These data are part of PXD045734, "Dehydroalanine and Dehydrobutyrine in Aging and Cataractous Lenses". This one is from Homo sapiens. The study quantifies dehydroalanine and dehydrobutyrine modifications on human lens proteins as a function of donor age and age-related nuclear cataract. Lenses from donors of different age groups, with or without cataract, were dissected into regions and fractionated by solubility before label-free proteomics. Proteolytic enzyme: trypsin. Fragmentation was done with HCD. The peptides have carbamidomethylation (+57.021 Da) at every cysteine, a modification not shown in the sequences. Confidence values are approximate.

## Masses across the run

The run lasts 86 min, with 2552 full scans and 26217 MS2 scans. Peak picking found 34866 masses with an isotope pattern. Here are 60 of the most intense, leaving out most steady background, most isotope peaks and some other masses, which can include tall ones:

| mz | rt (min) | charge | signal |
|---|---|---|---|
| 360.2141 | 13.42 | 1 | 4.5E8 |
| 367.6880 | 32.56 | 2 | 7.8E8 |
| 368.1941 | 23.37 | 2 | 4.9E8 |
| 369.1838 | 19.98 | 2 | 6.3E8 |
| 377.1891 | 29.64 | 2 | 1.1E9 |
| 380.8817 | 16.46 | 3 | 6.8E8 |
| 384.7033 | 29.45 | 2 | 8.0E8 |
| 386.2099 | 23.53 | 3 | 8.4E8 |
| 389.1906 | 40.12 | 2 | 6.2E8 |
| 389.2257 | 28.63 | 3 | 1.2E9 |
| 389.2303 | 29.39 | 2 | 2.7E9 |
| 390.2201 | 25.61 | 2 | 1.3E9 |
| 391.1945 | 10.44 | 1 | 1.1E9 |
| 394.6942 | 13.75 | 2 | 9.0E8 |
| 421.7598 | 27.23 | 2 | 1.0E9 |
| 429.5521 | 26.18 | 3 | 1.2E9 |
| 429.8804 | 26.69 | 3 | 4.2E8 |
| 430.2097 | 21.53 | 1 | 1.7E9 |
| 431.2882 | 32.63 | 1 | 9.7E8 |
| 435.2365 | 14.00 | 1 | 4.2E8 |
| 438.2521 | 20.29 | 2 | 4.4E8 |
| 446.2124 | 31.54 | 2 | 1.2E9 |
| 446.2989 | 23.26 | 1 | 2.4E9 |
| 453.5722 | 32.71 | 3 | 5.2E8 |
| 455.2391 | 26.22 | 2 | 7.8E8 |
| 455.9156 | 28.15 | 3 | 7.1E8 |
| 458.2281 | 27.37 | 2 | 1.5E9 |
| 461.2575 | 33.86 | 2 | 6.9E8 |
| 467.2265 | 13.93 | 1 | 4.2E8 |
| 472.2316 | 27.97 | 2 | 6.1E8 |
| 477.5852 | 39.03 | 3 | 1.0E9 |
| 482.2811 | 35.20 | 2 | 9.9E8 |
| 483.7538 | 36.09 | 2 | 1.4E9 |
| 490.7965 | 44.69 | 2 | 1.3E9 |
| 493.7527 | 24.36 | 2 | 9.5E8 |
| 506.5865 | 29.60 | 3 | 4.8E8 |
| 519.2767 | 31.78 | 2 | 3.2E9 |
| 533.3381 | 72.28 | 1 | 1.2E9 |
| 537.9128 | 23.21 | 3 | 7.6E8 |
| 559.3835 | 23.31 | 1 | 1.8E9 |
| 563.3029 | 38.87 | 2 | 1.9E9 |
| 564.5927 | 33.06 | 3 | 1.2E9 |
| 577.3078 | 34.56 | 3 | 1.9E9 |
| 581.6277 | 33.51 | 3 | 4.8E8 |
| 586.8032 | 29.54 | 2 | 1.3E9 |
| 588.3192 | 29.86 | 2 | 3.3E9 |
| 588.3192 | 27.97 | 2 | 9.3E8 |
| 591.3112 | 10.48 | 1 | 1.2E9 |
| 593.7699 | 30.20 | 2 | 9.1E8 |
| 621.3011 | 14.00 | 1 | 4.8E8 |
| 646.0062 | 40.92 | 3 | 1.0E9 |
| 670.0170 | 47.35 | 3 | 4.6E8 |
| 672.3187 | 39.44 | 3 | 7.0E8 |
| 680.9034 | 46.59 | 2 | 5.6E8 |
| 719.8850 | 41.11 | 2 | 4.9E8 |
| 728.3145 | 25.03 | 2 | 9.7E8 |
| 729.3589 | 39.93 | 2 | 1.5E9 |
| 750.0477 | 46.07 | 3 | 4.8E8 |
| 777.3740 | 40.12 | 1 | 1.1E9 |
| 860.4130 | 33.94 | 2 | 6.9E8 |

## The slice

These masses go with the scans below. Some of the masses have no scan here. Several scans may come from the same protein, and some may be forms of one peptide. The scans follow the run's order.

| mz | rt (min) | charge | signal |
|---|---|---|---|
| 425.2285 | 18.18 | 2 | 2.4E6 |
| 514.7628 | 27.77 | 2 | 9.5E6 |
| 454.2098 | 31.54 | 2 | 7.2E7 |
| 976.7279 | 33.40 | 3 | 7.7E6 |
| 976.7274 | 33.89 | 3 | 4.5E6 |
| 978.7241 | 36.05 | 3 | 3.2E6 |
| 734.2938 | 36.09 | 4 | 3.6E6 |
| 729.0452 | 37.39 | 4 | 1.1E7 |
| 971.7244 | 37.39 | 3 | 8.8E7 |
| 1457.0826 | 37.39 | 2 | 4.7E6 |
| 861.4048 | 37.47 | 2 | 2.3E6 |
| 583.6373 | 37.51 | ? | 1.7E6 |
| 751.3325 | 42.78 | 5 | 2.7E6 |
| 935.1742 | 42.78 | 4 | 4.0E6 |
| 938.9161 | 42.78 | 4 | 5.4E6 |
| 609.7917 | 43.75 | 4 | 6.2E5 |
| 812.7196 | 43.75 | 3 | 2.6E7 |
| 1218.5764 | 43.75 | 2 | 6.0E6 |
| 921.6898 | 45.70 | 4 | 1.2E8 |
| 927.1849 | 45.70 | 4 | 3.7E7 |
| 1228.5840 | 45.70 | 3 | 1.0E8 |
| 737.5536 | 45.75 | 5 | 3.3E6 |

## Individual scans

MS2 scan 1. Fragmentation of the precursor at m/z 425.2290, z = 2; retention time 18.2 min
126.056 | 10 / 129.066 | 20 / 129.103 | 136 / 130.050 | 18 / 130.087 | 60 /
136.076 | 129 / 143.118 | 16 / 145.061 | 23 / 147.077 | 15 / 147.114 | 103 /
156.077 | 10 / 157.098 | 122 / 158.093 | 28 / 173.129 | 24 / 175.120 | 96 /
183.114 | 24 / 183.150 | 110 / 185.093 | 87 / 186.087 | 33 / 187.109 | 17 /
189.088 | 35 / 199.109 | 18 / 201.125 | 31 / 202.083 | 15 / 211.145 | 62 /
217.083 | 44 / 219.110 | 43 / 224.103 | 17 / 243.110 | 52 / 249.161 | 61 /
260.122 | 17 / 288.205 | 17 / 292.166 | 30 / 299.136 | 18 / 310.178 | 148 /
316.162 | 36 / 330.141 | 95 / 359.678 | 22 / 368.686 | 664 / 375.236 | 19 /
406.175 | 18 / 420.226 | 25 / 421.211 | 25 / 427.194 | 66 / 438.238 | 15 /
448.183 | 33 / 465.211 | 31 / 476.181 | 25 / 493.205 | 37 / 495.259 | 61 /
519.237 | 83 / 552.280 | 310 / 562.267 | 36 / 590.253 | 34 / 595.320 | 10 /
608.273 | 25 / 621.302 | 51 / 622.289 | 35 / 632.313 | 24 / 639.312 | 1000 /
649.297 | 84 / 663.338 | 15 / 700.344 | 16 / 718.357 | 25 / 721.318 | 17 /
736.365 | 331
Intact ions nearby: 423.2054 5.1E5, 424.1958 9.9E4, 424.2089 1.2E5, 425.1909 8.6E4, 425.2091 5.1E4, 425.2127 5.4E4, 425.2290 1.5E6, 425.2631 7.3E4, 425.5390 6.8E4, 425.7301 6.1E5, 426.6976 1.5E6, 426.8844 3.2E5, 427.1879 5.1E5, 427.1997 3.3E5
Labelled peaks: 147.11 y1; 310.18 y2; 438.24 y3; 495.26 y4; 552.28 y5; 639.31 y6; 736.37 y7; 368.69 y7^2; 211.15 b2; 129.10 y1-H2O; 130.09 y1-NH3; 292.17 y2-H2O; 420.23 y3-H2O; 421.21 y3-NH3; 621.30 y6-H2O; 622.29 y6-NH3; 718.36 y7-H2O; 359.68 y7-H2O^2; 183.15 a2; 145.06 internal SG; 157.10 internal PS-CO; 158.09 internal GQ-CO; 185.09 internal PS; 186.09 internal GQ; 202.08 internal SGG; 243.11 internal GGQ; 299.14 internal PSGG; 330.14 internal SGGQ; 406.18 internal GGQY; 427.19 internal PSGGQ; 136.08 immonium Y
First choice: LPSGGQYK (almost certain, 99%)

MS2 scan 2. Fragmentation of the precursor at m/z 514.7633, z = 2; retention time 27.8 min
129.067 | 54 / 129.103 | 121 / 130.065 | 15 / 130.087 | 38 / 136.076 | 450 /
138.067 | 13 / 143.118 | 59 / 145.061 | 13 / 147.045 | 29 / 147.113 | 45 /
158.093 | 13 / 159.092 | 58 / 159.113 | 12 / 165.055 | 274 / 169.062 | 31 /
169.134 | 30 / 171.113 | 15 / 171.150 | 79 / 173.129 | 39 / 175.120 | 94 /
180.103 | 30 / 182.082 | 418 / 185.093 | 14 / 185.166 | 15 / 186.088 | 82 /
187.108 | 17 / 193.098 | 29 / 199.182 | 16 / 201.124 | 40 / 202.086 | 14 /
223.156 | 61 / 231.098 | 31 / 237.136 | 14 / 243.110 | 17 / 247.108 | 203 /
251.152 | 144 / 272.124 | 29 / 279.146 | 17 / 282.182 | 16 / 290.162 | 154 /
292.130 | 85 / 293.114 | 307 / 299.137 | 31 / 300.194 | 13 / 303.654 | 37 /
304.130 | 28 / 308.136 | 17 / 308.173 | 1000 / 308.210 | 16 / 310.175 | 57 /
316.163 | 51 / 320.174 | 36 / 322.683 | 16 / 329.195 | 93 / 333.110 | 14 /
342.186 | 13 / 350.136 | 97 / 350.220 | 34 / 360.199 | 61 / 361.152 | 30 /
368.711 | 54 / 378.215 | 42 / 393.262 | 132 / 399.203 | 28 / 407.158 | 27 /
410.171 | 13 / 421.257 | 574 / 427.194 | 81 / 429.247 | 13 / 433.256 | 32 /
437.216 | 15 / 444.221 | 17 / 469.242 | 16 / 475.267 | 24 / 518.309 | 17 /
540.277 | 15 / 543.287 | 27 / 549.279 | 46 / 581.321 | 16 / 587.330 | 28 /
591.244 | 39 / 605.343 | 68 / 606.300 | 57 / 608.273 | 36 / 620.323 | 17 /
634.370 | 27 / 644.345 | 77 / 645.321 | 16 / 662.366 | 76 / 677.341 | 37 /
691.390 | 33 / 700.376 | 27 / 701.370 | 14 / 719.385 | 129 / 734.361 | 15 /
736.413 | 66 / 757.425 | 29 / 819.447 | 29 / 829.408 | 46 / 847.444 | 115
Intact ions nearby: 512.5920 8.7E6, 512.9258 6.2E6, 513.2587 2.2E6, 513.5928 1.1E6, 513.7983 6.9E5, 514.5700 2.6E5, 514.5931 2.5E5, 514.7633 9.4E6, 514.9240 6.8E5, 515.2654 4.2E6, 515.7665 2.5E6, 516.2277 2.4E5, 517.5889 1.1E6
Labelled peaks: 182.08 y1; 608.27 y6; 171.11 b2; 308.17 b3; 421.26 b4; 518.31 b5; 605.34 b6; 662.37 b7; 719.39 b8; 360.20 b8^2; 847.44 b9; 292.13 y2-H2O; 293.11 y2-NH3; 350.14 y3-NH3; 407.16 y4-NH3; 591.24 y6-NH3; 290.16 b3-H2O; 587.33 b6-H2O; 644.35 b7-H2O; 322.68 b7-H2O^2; 701.37 b8-H2O; 143.12 a2; 393.26 a4; 634.37 a7; 691.39 a8; 819.45 a9; 145.06 internal SG; 158.09 internal GQ-CO; 185.09 internal PS; 186.09 internal GQ; 223.16 internal HL-CO; 237.14 internal VH; 243.11 internal GGQ; 251.15 internal HL; 299.14 internal PSGG; 350.22 internal VHL; 427.19 internal PSGGQ; 136.08 immonium Y
First choice: AVHLPSGGQY (almost certain, 99%)

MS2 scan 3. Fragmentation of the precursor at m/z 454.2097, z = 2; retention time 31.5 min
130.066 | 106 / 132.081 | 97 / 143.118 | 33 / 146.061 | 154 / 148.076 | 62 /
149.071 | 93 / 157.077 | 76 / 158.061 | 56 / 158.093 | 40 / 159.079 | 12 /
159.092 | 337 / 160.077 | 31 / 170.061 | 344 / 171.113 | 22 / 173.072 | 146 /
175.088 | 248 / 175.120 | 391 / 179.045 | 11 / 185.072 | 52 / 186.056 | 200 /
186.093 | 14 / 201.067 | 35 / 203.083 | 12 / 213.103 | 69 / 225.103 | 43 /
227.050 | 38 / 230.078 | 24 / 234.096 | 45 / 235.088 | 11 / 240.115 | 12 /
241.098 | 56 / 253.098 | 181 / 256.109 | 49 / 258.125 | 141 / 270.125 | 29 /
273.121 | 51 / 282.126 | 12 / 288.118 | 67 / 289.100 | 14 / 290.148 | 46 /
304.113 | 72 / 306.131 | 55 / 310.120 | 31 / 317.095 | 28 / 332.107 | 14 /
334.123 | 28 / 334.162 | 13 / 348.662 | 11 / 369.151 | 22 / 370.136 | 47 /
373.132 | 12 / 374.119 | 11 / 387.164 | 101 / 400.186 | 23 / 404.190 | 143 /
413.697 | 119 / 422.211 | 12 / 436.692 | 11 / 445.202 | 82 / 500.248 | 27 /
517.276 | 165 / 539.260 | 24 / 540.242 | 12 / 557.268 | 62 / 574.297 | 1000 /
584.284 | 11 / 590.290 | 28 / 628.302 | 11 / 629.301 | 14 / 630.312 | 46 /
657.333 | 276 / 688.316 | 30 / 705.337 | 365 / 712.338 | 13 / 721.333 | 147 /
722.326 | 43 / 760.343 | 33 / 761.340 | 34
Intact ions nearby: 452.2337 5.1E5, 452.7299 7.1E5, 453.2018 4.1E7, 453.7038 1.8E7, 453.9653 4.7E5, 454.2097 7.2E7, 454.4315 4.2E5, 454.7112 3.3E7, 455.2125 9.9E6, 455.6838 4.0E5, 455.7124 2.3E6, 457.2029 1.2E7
Labelled peaks: 175.12 y1; 290.15 y2; 404.19 y3; 517.28 y4; 574.30 y5; 721.33 y6; 334.12 b2; 158.09 y1-NH3; 273.12 y2-NH3; 387.16 y3-NH3; 500.25 y4-NH3; 557.27 y5-NH3; 657.33 y6-CH4SO; 270.13 b2-CH4SO; 373.13 b3-H2O; 306.13 a2; 422.21 precursor-CH4SO^2; 445.20 precursor-H2O^2; 143.12 internal GL-CO; 171.11 internal GL; 230.08 internal ND; 400.19 internal GLND; 159.09 immonium W
First choice: WM[+15.9949]GLNDR (more likely than not, 80%); alternatively W[+15.9949]MGLNDR (less likely, 20%)

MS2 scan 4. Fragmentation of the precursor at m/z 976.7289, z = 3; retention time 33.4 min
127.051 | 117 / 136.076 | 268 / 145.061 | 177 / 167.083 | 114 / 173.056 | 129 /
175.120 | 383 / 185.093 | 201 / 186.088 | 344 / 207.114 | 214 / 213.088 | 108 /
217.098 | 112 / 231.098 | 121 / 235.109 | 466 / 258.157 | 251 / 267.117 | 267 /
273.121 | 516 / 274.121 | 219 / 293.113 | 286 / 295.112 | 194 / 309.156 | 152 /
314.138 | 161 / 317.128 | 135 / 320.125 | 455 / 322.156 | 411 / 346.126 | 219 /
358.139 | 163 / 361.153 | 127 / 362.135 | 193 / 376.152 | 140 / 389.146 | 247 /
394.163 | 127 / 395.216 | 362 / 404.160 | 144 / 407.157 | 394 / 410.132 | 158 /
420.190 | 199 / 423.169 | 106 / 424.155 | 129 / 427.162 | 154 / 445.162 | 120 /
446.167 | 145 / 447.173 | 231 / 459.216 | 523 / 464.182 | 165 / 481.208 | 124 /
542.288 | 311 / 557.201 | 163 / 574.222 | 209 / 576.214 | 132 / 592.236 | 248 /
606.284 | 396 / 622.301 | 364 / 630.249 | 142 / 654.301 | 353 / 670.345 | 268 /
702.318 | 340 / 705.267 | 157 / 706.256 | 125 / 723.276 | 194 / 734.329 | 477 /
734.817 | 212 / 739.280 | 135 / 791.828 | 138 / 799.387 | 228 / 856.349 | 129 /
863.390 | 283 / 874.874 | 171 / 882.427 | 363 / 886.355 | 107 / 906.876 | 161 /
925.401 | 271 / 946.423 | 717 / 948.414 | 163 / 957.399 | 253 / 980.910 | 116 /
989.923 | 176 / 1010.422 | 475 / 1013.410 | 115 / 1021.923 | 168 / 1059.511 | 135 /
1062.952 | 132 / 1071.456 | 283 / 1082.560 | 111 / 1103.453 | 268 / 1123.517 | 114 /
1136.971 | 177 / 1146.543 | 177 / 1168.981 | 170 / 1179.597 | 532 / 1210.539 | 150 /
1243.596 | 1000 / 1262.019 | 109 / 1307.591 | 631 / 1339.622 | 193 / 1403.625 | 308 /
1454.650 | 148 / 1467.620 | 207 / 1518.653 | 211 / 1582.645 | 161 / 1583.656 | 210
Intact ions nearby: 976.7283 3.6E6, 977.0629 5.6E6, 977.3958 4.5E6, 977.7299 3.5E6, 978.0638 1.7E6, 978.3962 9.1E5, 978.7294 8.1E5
Labelled peaks: 175.12 y1; 322.16 y2; 459.22 y3; 606.28 y4; 863.39 y6; 1010.42 y7; 1123.52 y8; 1210.54 y9; 1307.59 y10; 654.30 y10^2; 1467.62 y11; 1582.65 y12; 791.83 y12^2; 856.35 y13^2; 906.88 y14^2; 957.40 y15^2; 1021.92 y16^2; 1103.45 y17^2; 1168.98 y18^2; 173.06 b2; 320.13 b3; 407.16 b4; 464.18 b5; 592.24 b6; 723.28 b7; 886.36 b8; 258.16 y2-CH4SO; 395.22 y3-CH4SO; 542.29 y4-CH4SO; 670.35 y5-CH4SO; 799.39 y6-CH4SO; 946.42 y7-CH4SO; 1059.51 y8-CH4SO; 1146.54 y9-CH4SO; 1243.60 y10-CH4SO; 622.30 y10-CH4SO^2; 1403.63 y11-CH4SO; 1518.65 y12-CH4SO; 874.87 y14-CH4SO^2; 925.40 y15-CH4SO^2; 989.92 y16-CH4SO^2; 1013.41 y16-NH3^2; 1071.46 y17-CH4SO^2; 1136.97 y18-CH4SO^2; 389.15 b4-H2O; 446.17 b5-H2O; 574.22 b6-H2O; 705.27 b7-H2O; 706.26 b7-NH3; 145.06 a2; 273.12 internal SGQ; 317.13 internal GQM; 346.13 internal TED; 376.15 internal YET-H2O; 394.16 internal YET; 404.16 internal SGQM; 420.19 internal FSGQ; 423.17 internal QMY; 424.16 internal MYE; 447.17 internal TTED; 702.32 internal PSIM[+15.9949]EQ; 136.08 immonium Y; 1583.66 y12 M+1
First choice: GDFSGQMYETTEDCPSIM[+15.9949]EQFHM[+15.9949]R (almost certain, 99%)

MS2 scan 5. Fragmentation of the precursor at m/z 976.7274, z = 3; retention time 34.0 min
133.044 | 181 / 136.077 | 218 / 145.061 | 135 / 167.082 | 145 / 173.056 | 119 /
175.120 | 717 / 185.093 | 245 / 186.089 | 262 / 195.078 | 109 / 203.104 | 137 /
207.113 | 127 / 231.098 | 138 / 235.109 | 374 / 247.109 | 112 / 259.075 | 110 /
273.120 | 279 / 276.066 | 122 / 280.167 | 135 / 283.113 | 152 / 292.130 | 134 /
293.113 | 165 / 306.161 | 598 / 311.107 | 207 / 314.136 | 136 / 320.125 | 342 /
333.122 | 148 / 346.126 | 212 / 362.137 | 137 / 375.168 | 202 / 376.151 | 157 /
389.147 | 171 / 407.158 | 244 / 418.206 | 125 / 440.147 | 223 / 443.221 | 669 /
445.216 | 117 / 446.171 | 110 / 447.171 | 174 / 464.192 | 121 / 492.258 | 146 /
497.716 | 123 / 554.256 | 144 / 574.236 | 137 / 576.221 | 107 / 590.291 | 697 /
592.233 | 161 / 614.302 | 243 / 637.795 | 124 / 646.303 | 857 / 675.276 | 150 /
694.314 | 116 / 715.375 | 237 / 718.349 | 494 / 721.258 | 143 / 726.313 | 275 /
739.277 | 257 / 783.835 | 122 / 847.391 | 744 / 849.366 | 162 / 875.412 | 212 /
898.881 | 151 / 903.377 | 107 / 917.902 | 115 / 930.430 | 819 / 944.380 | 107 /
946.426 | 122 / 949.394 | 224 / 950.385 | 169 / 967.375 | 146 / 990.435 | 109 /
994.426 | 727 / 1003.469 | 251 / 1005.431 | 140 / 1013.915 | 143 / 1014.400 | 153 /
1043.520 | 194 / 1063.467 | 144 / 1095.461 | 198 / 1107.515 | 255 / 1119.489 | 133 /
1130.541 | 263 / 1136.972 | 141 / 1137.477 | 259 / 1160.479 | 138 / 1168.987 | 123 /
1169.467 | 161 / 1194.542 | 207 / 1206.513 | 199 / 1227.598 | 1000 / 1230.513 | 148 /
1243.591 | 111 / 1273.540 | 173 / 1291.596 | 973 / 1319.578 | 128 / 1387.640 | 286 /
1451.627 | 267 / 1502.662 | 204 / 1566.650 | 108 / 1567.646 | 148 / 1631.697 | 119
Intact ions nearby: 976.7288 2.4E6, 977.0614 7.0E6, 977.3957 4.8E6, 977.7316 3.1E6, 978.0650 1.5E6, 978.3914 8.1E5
Same precursor as scan 4. A modification may sit on another residue here, which would move the fragments between the two sites. The peaks in common include that scan's b2, b3, b4, b6, y1 and y18^2.
Labelled peaks: 175.12 y1; 306.16 y2; 443.22 y3; 590.29 y4; 718.35 y5; 847.39 y6; 994.43 y7; 497.72 y7^2; 1107.52 y8; 554.26 y8^2; 1194.54 y9; 1291.60 y10; 646.30 y10^2; 1451.63 y11; 726.31 y11^2; 1566.65 y12; 783.84 y12^2; 898.88 y14^2; 949.39 y15^2; 1013.92 y16^2; 1095.46 y17^2; 1168.99 y18^2; 173.06 b2; 320.13 b3; 407.16 b4; 592.23 b6; 739.28 b7; 930.43 y7-CH4SO; 1043.52 y8-CH4SO; 1130.54 y9-CH4SO; 1227.60 y10-CH4SO; 614.30 y10-CH4SO^2; 637.80 y10-NH3^2; 694.31 y11-CH4SO^2; 1502.66 y12-CH4SO; 1631.70 y13-CH4SO; 1136.97 y18-CH4SO^2; 389.15 b4-H2O; 446.17 b5-H2O; 574.24 b6-H2O; 675.28 b7-CH4SO; 721.26 b7-H2O; 145.06 a2; 292.13 a3; 167.08 internal PS-H2O; 185.09 internal PS; 186.09 internal GQ; 203.10 internal TT; 207.11 internal FS-CO; 231.10 internal ET; 235.11 internal FS; 273.12 internal SGQ; 276.07 internal DC; 283.11 internal M[+15.9949]Y-CO; 293.11 internal YE; 311.11 internal M[+15.9949]Y; 333.12 internal GQM[+15.9949]; 346.13 internal TED; 440.15 internal M[+15.9949]YE; 445.22 internal PSIM[+15.9949]; 447.17 internal TTED; 133.04 immonium C(cam); 136.08 immonium Y; 1137.48 y18-CH4SO^2 M+1; 1567.65 y12 M+1
First choice: GDFSGQM[+15.9949]YETTEDCPSIM[+15.9949]EQFHMR (almost certain, 99%)

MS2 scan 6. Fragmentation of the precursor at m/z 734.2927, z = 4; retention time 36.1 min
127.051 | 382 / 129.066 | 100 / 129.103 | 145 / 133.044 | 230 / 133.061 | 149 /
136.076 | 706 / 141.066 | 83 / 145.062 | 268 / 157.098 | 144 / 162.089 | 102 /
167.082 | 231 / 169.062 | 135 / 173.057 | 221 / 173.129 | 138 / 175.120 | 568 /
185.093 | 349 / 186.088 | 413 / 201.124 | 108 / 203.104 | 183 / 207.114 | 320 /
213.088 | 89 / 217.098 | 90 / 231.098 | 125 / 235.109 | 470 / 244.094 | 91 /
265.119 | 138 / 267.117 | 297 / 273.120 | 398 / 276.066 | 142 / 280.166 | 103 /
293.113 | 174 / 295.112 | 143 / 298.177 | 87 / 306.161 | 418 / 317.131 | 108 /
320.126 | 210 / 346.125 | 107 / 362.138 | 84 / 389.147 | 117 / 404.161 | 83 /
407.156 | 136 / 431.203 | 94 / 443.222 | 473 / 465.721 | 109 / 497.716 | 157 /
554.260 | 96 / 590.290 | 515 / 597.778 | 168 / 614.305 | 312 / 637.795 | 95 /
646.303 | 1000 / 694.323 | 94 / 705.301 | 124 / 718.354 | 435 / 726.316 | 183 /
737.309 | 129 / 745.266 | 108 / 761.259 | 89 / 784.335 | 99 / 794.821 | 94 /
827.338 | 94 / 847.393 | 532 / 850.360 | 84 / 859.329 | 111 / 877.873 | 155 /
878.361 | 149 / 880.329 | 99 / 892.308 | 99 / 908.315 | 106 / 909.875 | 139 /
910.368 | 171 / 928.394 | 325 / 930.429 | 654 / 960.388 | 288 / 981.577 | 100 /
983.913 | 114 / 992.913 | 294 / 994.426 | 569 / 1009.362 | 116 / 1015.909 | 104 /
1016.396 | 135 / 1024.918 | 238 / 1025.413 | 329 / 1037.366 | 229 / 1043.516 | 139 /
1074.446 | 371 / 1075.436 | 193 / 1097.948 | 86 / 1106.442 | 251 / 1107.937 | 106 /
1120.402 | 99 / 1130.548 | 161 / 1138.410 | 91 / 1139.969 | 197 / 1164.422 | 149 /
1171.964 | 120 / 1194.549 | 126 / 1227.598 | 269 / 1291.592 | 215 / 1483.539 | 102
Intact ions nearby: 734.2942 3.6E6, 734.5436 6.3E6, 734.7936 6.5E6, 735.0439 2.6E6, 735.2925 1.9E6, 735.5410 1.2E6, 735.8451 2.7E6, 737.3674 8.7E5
Compared with scan 4, this peptide measures about 5.98 Da heavier. The peaks in common include scan 4's b2, b3, b4 and y1. Moved by the same mass, divided by the ion's charge: that scan's y12^2 to 794.82, y14^2 to 909.88, y15^2 to 960.39, y16^2 to 1024.92, y17^2 to 1106.44.
Labelled peaks: 175.12 y1; 306.16 y2; 443.22 y3; 590.29 y4; 718.35 y5; 847.39 y6; 994.43 y7; 497.72 y7^2; 554.26 y8^2; 1194.55 y9; 597.78 y9^2; 1291.59 y10; 646.30 y10^2; 431.20 y10^3; 726.32 y11^2; 794.82 y12^2; 909.88 y14^2; 960.39 y15^2; 1024.92 y16^2; 1106.44 y17^2; 1171.96 y18^2; 173.06 b2; 320.13 b3; 407.16 b4; 1483.54 b13; 930.43 y7-CH4SO; 465.72 y7-CH4SO^2; 1043.52 y8-CH4SO; 1130.55 y9-CH4SO; 1227.60 y10-CH4SO; 614.31 y10-CH4SO^2; 637.80 y10-NH3^2; 694.32 y11-CH4SO^2; 877.87 y14-CH4SO^2; 928.39 y15-CH4SO^2; 992.91 y16-CH4SO^2; 1015.91 y16-H2O^2; 1016.40 y16-NH3^2; 1074.45 y17-CH4SO^2; 1097.95 y17-NH3^2; 1139.97 y18-CH4SO^2; 389.15 b4-H2O; 145.06 a2; 157.10 internal PS-CO; 167.08 internal PS-H2O; 173.13 internal SI-CO; 185.09 internal PS; 186.09 internal GQ; 201.12 internal SI; 203.10 internal TT; 207.11 internal FS-CO; 213.09 internal ET-H2O; 217.10 internal FS-H2O; 231.10 internal ET; 235.11 internal FS; 265.12 internal YE-CO; 267.12 internal MY-CO; 273.12 internal SGQ; 280.17 internal PSI-H2O; 293.11 internal YE; 295.11 internal MY; 298.18 internal PSI; 317.13 internal GQM; 404.16 internal SGQM; 133.04 immonium C(cam); 136.08 immonium Y; 910.37 y14^2 M+1; 1025.41 y16^2 M+1
First choice: GDFSGQMYETTEDCPSIM[+15.9949]EQFHMR plus a sodium ion in place of a proton (+21.982 Da), site not determined (highly likely, 90%)

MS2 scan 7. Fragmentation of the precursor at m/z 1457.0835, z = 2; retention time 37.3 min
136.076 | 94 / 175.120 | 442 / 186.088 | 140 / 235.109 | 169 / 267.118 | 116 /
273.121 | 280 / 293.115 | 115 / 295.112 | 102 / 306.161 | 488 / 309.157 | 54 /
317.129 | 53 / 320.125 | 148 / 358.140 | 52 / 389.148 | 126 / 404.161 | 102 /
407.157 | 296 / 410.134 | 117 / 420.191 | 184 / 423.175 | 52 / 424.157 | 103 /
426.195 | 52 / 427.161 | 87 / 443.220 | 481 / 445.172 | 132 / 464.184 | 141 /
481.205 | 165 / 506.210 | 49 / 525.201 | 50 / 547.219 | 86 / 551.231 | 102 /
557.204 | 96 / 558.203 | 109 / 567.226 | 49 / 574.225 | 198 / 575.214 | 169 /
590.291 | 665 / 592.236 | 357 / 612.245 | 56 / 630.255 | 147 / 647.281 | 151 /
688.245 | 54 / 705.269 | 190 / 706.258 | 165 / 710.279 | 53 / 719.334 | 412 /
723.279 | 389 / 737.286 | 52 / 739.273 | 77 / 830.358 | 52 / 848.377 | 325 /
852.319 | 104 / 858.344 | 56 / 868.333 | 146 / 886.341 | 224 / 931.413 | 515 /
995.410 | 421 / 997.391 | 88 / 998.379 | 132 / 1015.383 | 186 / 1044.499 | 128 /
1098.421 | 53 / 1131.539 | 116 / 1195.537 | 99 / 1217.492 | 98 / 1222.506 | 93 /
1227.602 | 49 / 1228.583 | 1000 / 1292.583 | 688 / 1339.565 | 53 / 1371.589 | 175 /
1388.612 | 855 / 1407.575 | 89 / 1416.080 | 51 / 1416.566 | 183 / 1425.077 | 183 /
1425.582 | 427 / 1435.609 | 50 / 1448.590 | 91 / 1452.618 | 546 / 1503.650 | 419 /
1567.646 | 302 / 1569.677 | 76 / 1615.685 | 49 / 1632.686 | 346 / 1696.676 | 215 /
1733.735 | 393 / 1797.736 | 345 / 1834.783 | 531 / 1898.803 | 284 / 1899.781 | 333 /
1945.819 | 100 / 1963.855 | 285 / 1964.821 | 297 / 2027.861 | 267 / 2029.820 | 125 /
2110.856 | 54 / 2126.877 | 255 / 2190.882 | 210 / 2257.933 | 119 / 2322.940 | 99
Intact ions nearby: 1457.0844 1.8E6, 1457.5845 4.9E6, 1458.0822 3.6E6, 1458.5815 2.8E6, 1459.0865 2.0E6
Relative to scan 5, this peptide measures about 15.01 Da lighter. Recurring here: scan 5's b3, b4, b6, y1, y2, y3 and y4.
Labelled peaks: 175.12 y1; 306.16 y2; 443.22 y3; 590.29 y4; 719.33 y5; 848.38 y6; 995.41 y7; 1195.54 y9; 1292.58 y10; 1452.62 y11; 1567.65 y12; 1696.68 y13; 1797.74 y14; 1898.80 y15; 2027.86 y16; 2190.88 y17; 320.13 b3; 407.16 b4; 464.18 b5; 592.24 b6; 723.28 b7; 886.34 b8; 1015.38 b9; 1217.49 b11; 426.20 y3-NH3; 830.36 y6-H2O; 931.41 y7-CH4SO; 1044.50 y8-CH4SO; 1228.58 y10-CH4SO; 1388.61 y11-CH4SO; 1435.61 y11-NH3; 1503.65 y12-CH4SO; 1632.69 y13-CH4SO; 1733.74 y14-CH4SO; 1834.78 y15-CH4SO; 2126.88 y17-CH4SO; 2257.93 y18-CH4SO; 389.15 b4-H2O; 574.23 b6-H2O; 575.21 b6-NH3; 705.27 b7-H2O; 706.26 b7-NH3; 868.33 b8-H2O; 997.39 b9-H2O; 998.38 b9-NH3; 1098.42 b10-H2O; 858.34 a8; 1425.08 precursor-CH4SO^2; 1448.59 precursor-NH3^2; 186.09 internal GQ; 235.11 internal FS; 267.12 internal MY-CO; 273.12 internal SGQ; 293.12 internal YE; 295.11 internal MY; 317.13 internal GQM; 404.16 internal SGQM; 420.19 internal FSGQ; 423.18 internal QMY; 424.16 internal MYE; 525.20 internal MYET; 136.08 immonium Y; 1425.58 precursor-CH4SO^2 M+1
First choice: GDFSGQMYETTEDCPSIM[+15.9949]EQ[+0.9840]FHMR (almost certain, 99%)

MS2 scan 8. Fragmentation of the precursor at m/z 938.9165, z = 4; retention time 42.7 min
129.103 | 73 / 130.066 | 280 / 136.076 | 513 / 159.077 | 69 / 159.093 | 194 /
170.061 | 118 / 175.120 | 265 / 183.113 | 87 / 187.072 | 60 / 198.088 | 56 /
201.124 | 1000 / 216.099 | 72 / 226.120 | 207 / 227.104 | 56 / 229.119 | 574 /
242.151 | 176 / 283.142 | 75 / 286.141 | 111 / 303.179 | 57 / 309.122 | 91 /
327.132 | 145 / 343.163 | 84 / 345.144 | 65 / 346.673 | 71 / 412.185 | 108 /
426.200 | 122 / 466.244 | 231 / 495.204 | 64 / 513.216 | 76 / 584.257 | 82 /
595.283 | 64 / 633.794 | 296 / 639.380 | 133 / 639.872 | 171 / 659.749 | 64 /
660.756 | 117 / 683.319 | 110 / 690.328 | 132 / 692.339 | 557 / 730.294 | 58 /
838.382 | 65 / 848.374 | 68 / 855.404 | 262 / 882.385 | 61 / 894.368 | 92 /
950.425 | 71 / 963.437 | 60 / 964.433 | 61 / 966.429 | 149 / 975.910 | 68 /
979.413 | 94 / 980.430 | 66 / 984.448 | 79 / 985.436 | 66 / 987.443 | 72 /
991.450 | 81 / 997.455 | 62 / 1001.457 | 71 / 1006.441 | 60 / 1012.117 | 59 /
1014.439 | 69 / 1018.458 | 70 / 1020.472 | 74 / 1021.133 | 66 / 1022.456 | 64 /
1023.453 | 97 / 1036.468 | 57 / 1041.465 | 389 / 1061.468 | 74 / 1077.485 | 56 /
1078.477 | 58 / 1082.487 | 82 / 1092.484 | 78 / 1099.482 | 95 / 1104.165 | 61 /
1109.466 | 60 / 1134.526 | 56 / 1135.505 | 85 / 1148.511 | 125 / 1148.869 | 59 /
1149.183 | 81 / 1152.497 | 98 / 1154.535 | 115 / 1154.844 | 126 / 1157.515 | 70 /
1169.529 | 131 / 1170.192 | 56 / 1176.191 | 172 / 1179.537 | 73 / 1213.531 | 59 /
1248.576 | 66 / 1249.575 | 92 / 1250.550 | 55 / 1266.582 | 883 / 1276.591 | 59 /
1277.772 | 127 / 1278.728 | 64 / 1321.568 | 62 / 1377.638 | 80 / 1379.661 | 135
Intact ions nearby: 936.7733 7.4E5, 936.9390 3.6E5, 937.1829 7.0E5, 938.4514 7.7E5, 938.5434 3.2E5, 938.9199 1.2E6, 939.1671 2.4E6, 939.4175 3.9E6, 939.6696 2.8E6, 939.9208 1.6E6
Labelled peaks: 175.12 y1; 303.18 y2; 466.24 y3; 595.28 y4; 692.34 y5; 346.67 y5^2; 855.40 y6; 984.45 y7; 1041.47 y8; 1169.53 y9; 1266.58 y10; 633.79 y10^2; 1379.66 y11; 690.33 y11^2; 229.12 b2; 286.14 b3; 343.16 b4; 894.37 b16^2; 975.91 b17^2; 838.38 y6-NH3; 966.43 y7-H2O; 1023.45 y8-H2O; 1152.50 y9-NH3; 1248.58 y10-H2O; 426.20 b5-H2O; 683.32 b7-H2O; 201.12 a2; 159.08 internal GT; 187.07 internal EG; 198.09 internal GGT-H2O; 216.10 internal GGT; 226.12 internal PQ; 227.10 internal PE; 283.14 internal PQG; 345.14 internal EGGT; 412.19 internal PQGE; 136.08 immonium Y; 159.09 immonium W; 1249.58 y10-H2O M+1
First choice: VEGGTWAVYERPNFAGYM[+15.9949]YILPQGEYPEYQR plus an iron(III) ion in place of three protons (+52.911 Da), site not determined (highly likely, 85%)

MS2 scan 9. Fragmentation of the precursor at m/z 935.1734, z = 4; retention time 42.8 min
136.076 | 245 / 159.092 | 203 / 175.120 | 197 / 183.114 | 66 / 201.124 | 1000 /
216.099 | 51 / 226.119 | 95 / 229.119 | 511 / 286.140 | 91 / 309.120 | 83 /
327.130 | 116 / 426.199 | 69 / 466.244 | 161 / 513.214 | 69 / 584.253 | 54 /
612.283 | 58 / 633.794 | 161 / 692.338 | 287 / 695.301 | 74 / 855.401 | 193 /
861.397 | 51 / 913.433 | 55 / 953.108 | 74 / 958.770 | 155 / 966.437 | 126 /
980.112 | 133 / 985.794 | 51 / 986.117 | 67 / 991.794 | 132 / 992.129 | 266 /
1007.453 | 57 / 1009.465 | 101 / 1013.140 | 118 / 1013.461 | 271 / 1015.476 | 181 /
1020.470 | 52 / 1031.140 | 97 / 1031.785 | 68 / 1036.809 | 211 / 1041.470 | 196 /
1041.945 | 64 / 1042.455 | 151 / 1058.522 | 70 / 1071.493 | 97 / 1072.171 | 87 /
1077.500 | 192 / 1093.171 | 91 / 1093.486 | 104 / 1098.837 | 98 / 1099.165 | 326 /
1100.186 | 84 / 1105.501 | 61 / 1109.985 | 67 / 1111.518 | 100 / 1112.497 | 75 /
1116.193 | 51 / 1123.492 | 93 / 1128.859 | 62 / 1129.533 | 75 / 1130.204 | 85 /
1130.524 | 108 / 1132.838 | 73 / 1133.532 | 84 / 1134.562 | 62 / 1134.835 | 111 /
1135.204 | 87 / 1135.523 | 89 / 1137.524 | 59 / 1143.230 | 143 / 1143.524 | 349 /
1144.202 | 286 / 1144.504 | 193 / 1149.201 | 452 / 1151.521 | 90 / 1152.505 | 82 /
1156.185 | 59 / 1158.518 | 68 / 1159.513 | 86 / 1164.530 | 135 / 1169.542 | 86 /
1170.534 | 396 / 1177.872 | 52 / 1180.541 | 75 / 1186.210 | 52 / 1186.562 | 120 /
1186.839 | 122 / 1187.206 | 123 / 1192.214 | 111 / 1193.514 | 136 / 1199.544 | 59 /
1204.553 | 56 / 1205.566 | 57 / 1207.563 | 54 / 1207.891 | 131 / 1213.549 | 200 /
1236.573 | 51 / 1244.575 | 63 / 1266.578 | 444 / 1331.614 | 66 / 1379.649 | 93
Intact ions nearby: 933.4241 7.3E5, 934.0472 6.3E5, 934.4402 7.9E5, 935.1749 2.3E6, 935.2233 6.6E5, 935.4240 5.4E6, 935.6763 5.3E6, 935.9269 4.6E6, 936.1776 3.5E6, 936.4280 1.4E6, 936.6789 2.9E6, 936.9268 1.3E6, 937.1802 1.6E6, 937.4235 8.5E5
Against scan 8, the neutral mass is about 14.97 Da lighter. Shared peaks include that scan's y3, y5, y6, y8, y9, y10, y10^2 and y11.
Labelled peaks: 175.12 y1; 466.24 y3; 692.34 y5; 855.40 y6; 1041.47 y8; 1169.54 y9; 1266.58 y10; 633.79 y10^2; 1379.65 y11; 980.11 y23^3; 1013.14 y24^3; 1036.81 y25^3; 1098.84 y26^3; 1151.52 y28^3; 1170.53 y29^3; 1213.55 y30^3; 229.12 b2; 286.14 b3; 1041.95 b18^2; 1123.49 b19^2; 1236.57 b21^2; 966.44 y7-H2O; 1152.51 y9-NH3; 1112.50 y18-NH3^2; 426.20 b5-H2O; 612.28 b6-H2O; 201.12 a2; 216.10 internal GGT; 226.12 internal PQ; 136.08 immonium Y; 159.09 immonium W; 1042.46 b18^2 M+1; 1099.17 y26^3 M+1
First choice: VEGGTWAVYERPNFAGYM[+15.9949]YILPQGEYPEYQR + a calcium ion in place of two protons (+37.947 Da) (site open) (more likely than not, 70%); alternatively VEGGTWAVYERP[+15.9949]NFAGYMYILPQGEYPEYQR, carrying a calcium ion in place of two protons (+37.947 Da) at an undetermined site (less likely, 15%)

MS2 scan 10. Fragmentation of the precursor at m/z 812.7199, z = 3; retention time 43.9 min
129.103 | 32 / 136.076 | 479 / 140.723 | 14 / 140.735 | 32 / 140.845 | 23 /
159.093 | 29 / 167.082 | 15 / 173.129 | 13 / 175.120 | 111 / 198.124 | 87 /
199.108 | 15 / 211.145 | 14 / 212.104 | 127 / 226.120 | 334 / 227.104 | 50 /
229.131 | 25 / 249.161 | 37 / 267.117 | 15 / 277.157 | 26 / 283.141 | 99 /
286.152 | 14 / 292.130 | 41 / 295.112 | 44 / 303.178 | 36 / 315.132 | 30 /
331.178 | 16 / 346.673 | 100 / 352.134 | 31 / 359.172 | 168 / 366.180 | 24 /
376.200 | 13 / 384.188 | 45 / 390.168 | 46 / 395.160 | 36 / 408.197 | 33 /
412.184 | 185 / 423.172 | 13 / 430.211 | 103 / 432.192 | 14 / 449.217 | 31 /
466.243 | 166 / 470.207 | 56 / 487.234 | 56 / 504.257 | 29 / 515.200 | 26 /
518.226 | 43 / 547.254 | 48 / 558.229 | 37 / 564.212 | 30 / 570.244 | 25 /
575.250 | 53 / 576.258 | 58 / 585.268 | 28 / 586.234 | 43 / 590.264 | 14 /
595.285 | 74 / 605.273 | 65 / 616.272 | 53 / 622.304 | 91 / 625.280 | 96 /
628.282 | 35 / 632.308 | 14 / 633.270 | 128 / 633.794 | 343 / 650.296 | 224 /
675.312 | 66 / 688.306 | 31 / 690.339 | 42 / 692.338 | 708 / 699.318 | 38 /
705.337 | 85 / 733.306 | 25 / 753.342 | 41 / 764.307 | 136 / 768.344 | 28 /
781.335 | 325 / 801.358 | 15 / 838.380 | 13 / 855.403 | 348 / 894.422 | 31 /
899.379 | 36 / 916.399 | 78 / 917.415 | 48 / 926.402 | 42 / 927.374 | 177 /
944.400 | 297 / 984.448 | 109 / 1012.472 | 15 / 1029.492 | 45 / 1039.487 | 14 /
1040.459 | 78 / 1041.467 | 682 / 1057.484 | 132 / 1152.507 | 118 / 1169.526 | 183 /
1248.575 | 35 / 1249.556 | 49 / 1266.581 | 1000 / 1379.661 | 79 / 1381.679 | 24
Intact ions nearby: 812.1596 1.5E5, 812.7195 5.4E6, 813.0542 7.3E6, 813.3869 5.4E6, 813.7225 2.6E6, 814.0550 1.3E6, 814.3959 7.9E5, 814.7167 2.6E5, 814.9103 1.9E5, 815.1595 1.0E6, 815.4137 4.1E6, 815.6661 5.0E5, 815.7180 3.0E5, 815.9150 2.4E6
Against scan 8, this peptide measures about 1316.50 Da lighter. The peaks in common include scan 8's y6, y7, y8, y9, y10, y10^2, y11 and y11^2.
Labelled peaks: 175.12 y1; 303.18 y2; 466.24 y3; 595.29 y4; 692.34 y5; 346.67 y5^2; 855.40 y6; 984.45 y7; 1041.47 y8; 1169.53 y9; 585.27 y9^2; 1266.58 y10; 633.79 y10^2; 1379.66 y11; 690.34 y11^2; 1039.49 y17^2; 212.10 b2; 359.17 b3; 430.21 b4; 487.23 b5; 650.30 b6; 781.34 b7; 944.40 b8; 1057.48 b9; 286.15 y2-NH3; 449.22 y3-NH3; 675.31 y5-NH3; 838.38 y6-NH3; 1152.51 y9-NH3; 576.26 y9-H2O^2; 1248.58 y10-H2O; 1249.56 y10-NH3; 625.28 y10-NH3^2; 470.21 b5-NH3; 633.27 b6-NH3; 764.31 b7-NH3; 927.37 b8-NH3; 1040.46 b9-NH3; 331.18 a3; 622.30 a6; 753.34 a7; 916.40 a8; 1029.49 a9; 198.12 internal PQ-CO; 199.11 internal PE-CO; 211.15 internal LP; 226.12 internal PQ; 227.10 internal PE; 249.16 internal YI-CO; 267.12 internal YM-CO; 277.16 internal YI; 283.14 internal PQG; 292.13 internal YQ; 295.11 internal YM; 315.13 internal QGE; 352.13 internal GYM; 390.17 internal EYP; 408.20 internal MYI; 412.18 internal PQGE; 423.17 internal AGYM; 515.20 internal GYMY; 518.23 internal PEYQ; 575.25 internal PQGEY; 136.08 immonium Y
First choice: PNFAGYMYILPQGEYPEYQR (almost certain, 99%)

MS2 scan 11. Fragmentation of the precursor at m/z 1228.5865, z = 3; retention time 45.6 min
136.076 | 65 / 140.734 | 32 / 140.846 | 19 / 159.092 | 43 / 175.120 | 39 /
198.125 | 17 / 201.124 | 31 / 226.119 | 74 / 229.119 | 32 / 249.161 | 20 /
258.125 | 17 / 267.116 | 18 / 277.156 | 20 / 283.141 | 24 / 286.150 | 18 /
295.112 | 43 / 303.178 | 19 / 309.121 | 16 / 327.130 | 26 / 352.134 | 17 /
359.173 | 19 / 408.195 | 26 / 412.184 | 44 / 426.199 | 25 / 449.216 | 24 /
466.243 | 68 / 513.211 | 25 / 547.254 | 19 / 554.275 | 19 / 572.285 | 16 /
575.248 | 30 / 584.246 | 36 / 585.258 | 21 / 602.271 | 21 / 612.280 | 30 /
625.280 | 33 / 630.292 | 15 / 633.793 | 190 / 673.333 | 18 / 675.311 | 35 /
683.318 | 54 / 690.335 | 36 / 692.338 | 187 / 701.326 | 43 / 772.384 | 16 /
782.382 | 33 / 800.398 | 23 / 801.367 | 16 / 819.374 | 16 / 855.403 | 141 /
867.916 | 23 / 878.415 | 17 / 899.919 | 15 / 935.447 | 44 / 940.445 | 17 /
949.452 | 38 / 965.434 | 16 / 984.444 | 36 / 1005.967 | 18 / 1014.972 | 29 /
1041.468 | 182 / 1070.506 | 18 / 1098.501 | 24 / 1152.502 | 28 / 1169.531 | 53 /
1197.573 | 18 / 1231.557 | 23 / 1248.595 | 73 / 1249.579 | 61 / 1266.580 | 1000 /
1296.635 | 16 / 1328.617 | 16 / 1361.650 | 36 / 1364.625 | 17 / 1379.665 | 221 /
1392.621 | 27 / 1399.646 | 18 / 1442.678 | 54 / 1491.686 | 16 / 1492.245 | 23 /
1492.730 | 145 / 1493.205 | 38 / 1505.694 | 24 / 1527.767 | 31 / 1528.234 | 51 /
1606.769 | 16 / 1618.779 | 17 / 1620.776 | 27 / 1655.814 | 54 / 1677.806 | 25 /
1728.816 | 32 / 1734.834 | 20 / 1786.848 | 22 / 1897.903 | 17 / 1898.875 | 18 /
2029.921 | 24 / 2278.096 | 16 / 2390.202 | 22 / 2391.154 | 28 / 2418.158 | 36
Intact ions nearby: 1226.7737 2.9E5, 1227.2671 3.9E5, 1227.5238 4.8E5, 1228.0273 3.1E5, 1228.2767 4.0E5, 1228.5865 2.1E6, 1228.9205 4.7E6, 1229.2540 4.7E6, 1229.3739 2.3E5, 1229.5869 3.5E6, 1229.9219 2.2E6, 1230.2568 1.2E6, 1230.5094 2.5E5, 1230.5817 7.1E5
Relative to scan 10, this peptide measures about 1247.60 Da heavier. The peaks in common include that scan's y6, y7, y8, y9, y10, y10^2, y11 and y11^2. Shifted by that mass: scan 10's b3 to 1606.77 (b14 here), b4 to 1677.81 (b15 here), b5 to 1734.83 (b16 here), b6 to 1897.90 (b17 here).
Labelled peaks: 175.12 y1; 303.18 y2; 466.24 y3; 692.34 y5; 855.40 y6; 984.44 y7; 1041.47 y8; 1169.53 y9; 1266.58 y10; 633.79 y10^2; 1379.67 y11; 690.34 y11^2; 1492.73 y12; 1655.81 y13; 1786.85 y14; 1296.64 y21^2; 1442.68 y23^2; 1620.78 y26^2; 229.12 b2; 630.29 b6; 701.33 b7; 800.40 b8; 1248.60 b11; 673.33 b12^2; 1606.77 b14; 1677.81 b15; 1734.83 b16; 867.92 b16^2; 1897.90 b17; 949.45 b17^2; 1014.97 b18^2; 2418.16 b21; 286.15 y2-NH3; 449.22 y3-NH3; 675.31 y5-NH3; 1152.50 y9-NH3; 625.28 y10-NH3^2; 1361.65 y11-H2O; 426.20 b5-H2O; 612.28 b6-H2O; 683.32 b7-H2O; 782.38 b8-H2O; 1328.62 b12-NH3; 940.45 b17-H2O^2; 1005.97 b18-H2O^2; 201.12 a2; 198.13 internal PQ-CO; 226.12 internal PQ; 249.16 internal YI-CO; 258.13 internal WA; 267.12 internal YM-CO; 277.16 internal YI; 283.14 internal PQG; 295.11 internal YM; 352.13 internal GYM; 359.17 internal TWA; 408.20 internal MYI; 412.18 internal PQGE; 575.25 internal PQGEY; 136.08 immonium Y; 159.09 immonium W
First choice: VEGGTWAVYERPNFAGYMYILPQGEYPEYQR (almost certain, 99%)

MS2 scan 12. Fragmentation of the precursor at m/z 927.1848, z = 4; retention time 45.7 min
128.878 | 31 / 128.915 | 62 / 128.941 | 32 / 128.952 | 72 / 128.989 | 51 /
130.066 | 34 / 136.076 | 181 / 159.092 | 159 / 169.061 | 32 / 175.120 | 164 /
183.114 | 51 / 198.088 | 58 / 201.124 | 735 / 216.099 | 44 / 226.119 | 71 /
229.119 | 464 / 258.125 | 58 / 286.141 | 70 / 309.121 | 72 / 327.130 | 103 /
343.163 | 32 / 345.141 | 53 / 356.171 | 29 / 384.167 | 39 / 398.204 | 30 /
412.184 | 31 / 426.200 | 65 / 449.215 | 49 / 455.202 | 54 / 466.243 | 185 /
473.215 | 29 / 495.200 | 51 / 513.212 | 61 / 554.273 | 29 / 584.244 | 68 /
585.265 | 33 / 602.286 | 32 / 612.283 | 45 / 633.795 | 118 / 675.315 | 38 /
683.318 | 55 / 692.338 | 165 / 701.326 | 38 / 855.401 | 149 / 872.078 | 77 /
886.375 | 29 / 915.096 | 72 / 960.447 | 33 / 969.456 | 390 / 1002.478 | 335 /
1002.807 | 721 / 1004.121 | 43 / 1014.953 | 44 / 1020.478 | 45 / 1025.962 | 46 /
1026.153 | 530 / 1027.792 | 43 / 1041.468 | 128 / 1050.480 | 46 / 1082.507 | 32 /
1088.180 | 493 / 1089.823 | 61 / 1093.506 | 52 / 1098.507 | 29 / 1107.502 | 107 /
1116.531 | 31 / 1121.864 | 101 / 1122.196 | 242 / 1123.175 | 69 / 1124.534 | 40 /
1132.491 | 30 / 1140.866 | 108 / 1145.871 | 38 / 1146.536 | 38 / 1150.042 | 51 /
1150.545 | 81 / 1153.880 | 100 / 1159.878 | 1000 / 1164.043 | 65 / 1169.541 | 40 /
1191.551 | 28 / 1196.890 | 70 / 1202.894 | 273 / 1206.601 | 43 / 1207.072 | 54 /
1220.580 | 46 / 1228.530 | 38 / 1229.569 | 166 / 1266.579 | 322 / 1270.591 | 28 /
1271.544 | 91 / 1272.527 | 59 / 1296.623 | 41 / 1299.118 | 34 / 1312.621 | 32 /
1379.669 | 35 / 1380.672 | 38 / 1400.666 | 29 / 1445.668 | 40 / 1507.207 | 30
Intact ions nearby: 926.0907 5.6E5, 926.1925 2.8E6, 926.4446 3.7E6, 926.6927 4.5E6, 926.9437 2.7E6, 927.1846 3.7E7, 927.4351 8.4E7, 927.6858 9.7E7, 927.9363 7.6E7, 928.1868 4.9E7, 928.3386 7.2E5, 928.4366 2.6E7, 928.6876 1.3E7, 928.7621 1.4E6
Labelled peaks: none made
First choice: no confident match

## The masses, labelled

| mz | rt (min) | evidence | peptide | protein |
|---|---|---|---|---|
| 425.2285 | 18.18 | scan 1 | LPSGGQYK | CRYGS |
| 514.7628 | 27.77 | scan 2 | AVHLPSGGQY | CRYGS |
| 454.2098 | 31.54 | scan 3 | WM[+15.9949]GLNDR (site uncertain) | CRYGS |
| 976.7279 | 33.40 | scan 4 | GDFSGQMYETTEDCPSIM[+15.9949]EQFHM[+15.9949]R | CRYGS |
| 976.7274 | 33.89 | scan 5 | GDFSGQM[+15.9949]YETTEDCPSIM[+15.9949]EQFHMR | CRYGS |
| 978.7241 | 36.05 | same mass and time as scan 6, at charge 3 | GDFSGQMYETTEDCPSIM[+15.9949]EQFHMR, carrying a sodium ion in place of a proton (+21.982 Da) at an undetermined site | CRYGS |
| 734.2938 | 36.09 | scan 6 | GDFSGQMYETTEDCPSIM[+15.9949]EQFHMR with a sodium ion in place of a proton (+21.982 Da); the site is not settled | CRYGS |
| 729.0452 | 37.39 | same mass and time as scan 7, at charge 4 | GDFSGQMYETTEDCPSIM[+15.9949]EQ[+0.9840]FHMR | CRYGS |
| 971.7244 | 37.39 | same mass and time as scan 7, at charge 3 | GDFSGQMYETTEDCPSIM[+15.9949]EQ[+0.9840]FHMR | CRYGS |
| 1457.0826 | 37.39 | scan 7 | GDFSGQMYETTEDCPSIM[+15.9949]EQ[+0.9840]FHMR | CRYGS |
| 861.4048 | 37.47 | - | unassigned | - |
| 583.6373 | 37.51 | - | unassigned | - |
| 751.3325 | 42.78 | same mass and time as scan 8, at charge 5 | VEGGTWAVYERPNFAGYM[+15.9949]YILPQGEYPEYQR + an iron(III) ion in place of three protons (+52.911 Da) (site open) | CRYGS |
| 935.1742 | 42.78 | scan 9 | VEGGTWAVYERPNFAGYM[+15.9949]YILPQGEYPEYQR and a calcium ion in place of two protons (+37.947 Da), position not fixed by the fragments (site uncertain) | CRYGS |
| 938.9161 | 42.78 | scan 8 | VEGGTWAVYERPNFAGYM[+15.9949]YILPQGEYPEYQR + an iron(III) ion in place of three protons (+52.911 Da) (site open) | CRYGS |
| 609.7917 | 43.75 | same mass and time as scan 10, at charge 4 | PNFAGYMYILPQGEYPEYQR | CRYGS |
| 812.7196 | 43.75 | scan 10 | PNFAGYMYILPQGEYPEYQR | CRYGS |
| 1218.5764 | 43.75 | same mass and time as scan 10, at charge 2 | PNFAGYMYILPQGEYPEYQR | CRYGS |
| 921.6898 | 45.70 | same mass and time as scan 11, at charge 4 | VEGGTWAVYERPNFAGYMYILPQGEYPEYQR | CRYGS |
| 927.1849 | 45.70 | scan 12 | unassigned | - |
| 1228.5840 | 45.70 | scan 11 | VEGGTWAVYERPNFAGYMYILPQGEYPEYQR | CRYGS |
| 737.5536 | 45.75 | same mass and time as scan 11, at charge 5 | VEGGTWAVYERPNFAGYMYILPQGEYPEYQR | CRYGS |

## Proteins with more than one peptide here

- Scans 1, 2, 3, 4, 5, 6, 7, 8, 9, 10 and 11: 6 peptides of Gamma-crystallin S (CRYGS, P22914). These scans cover residues 42-79, 85-95 and 102-125 of its 178 residues.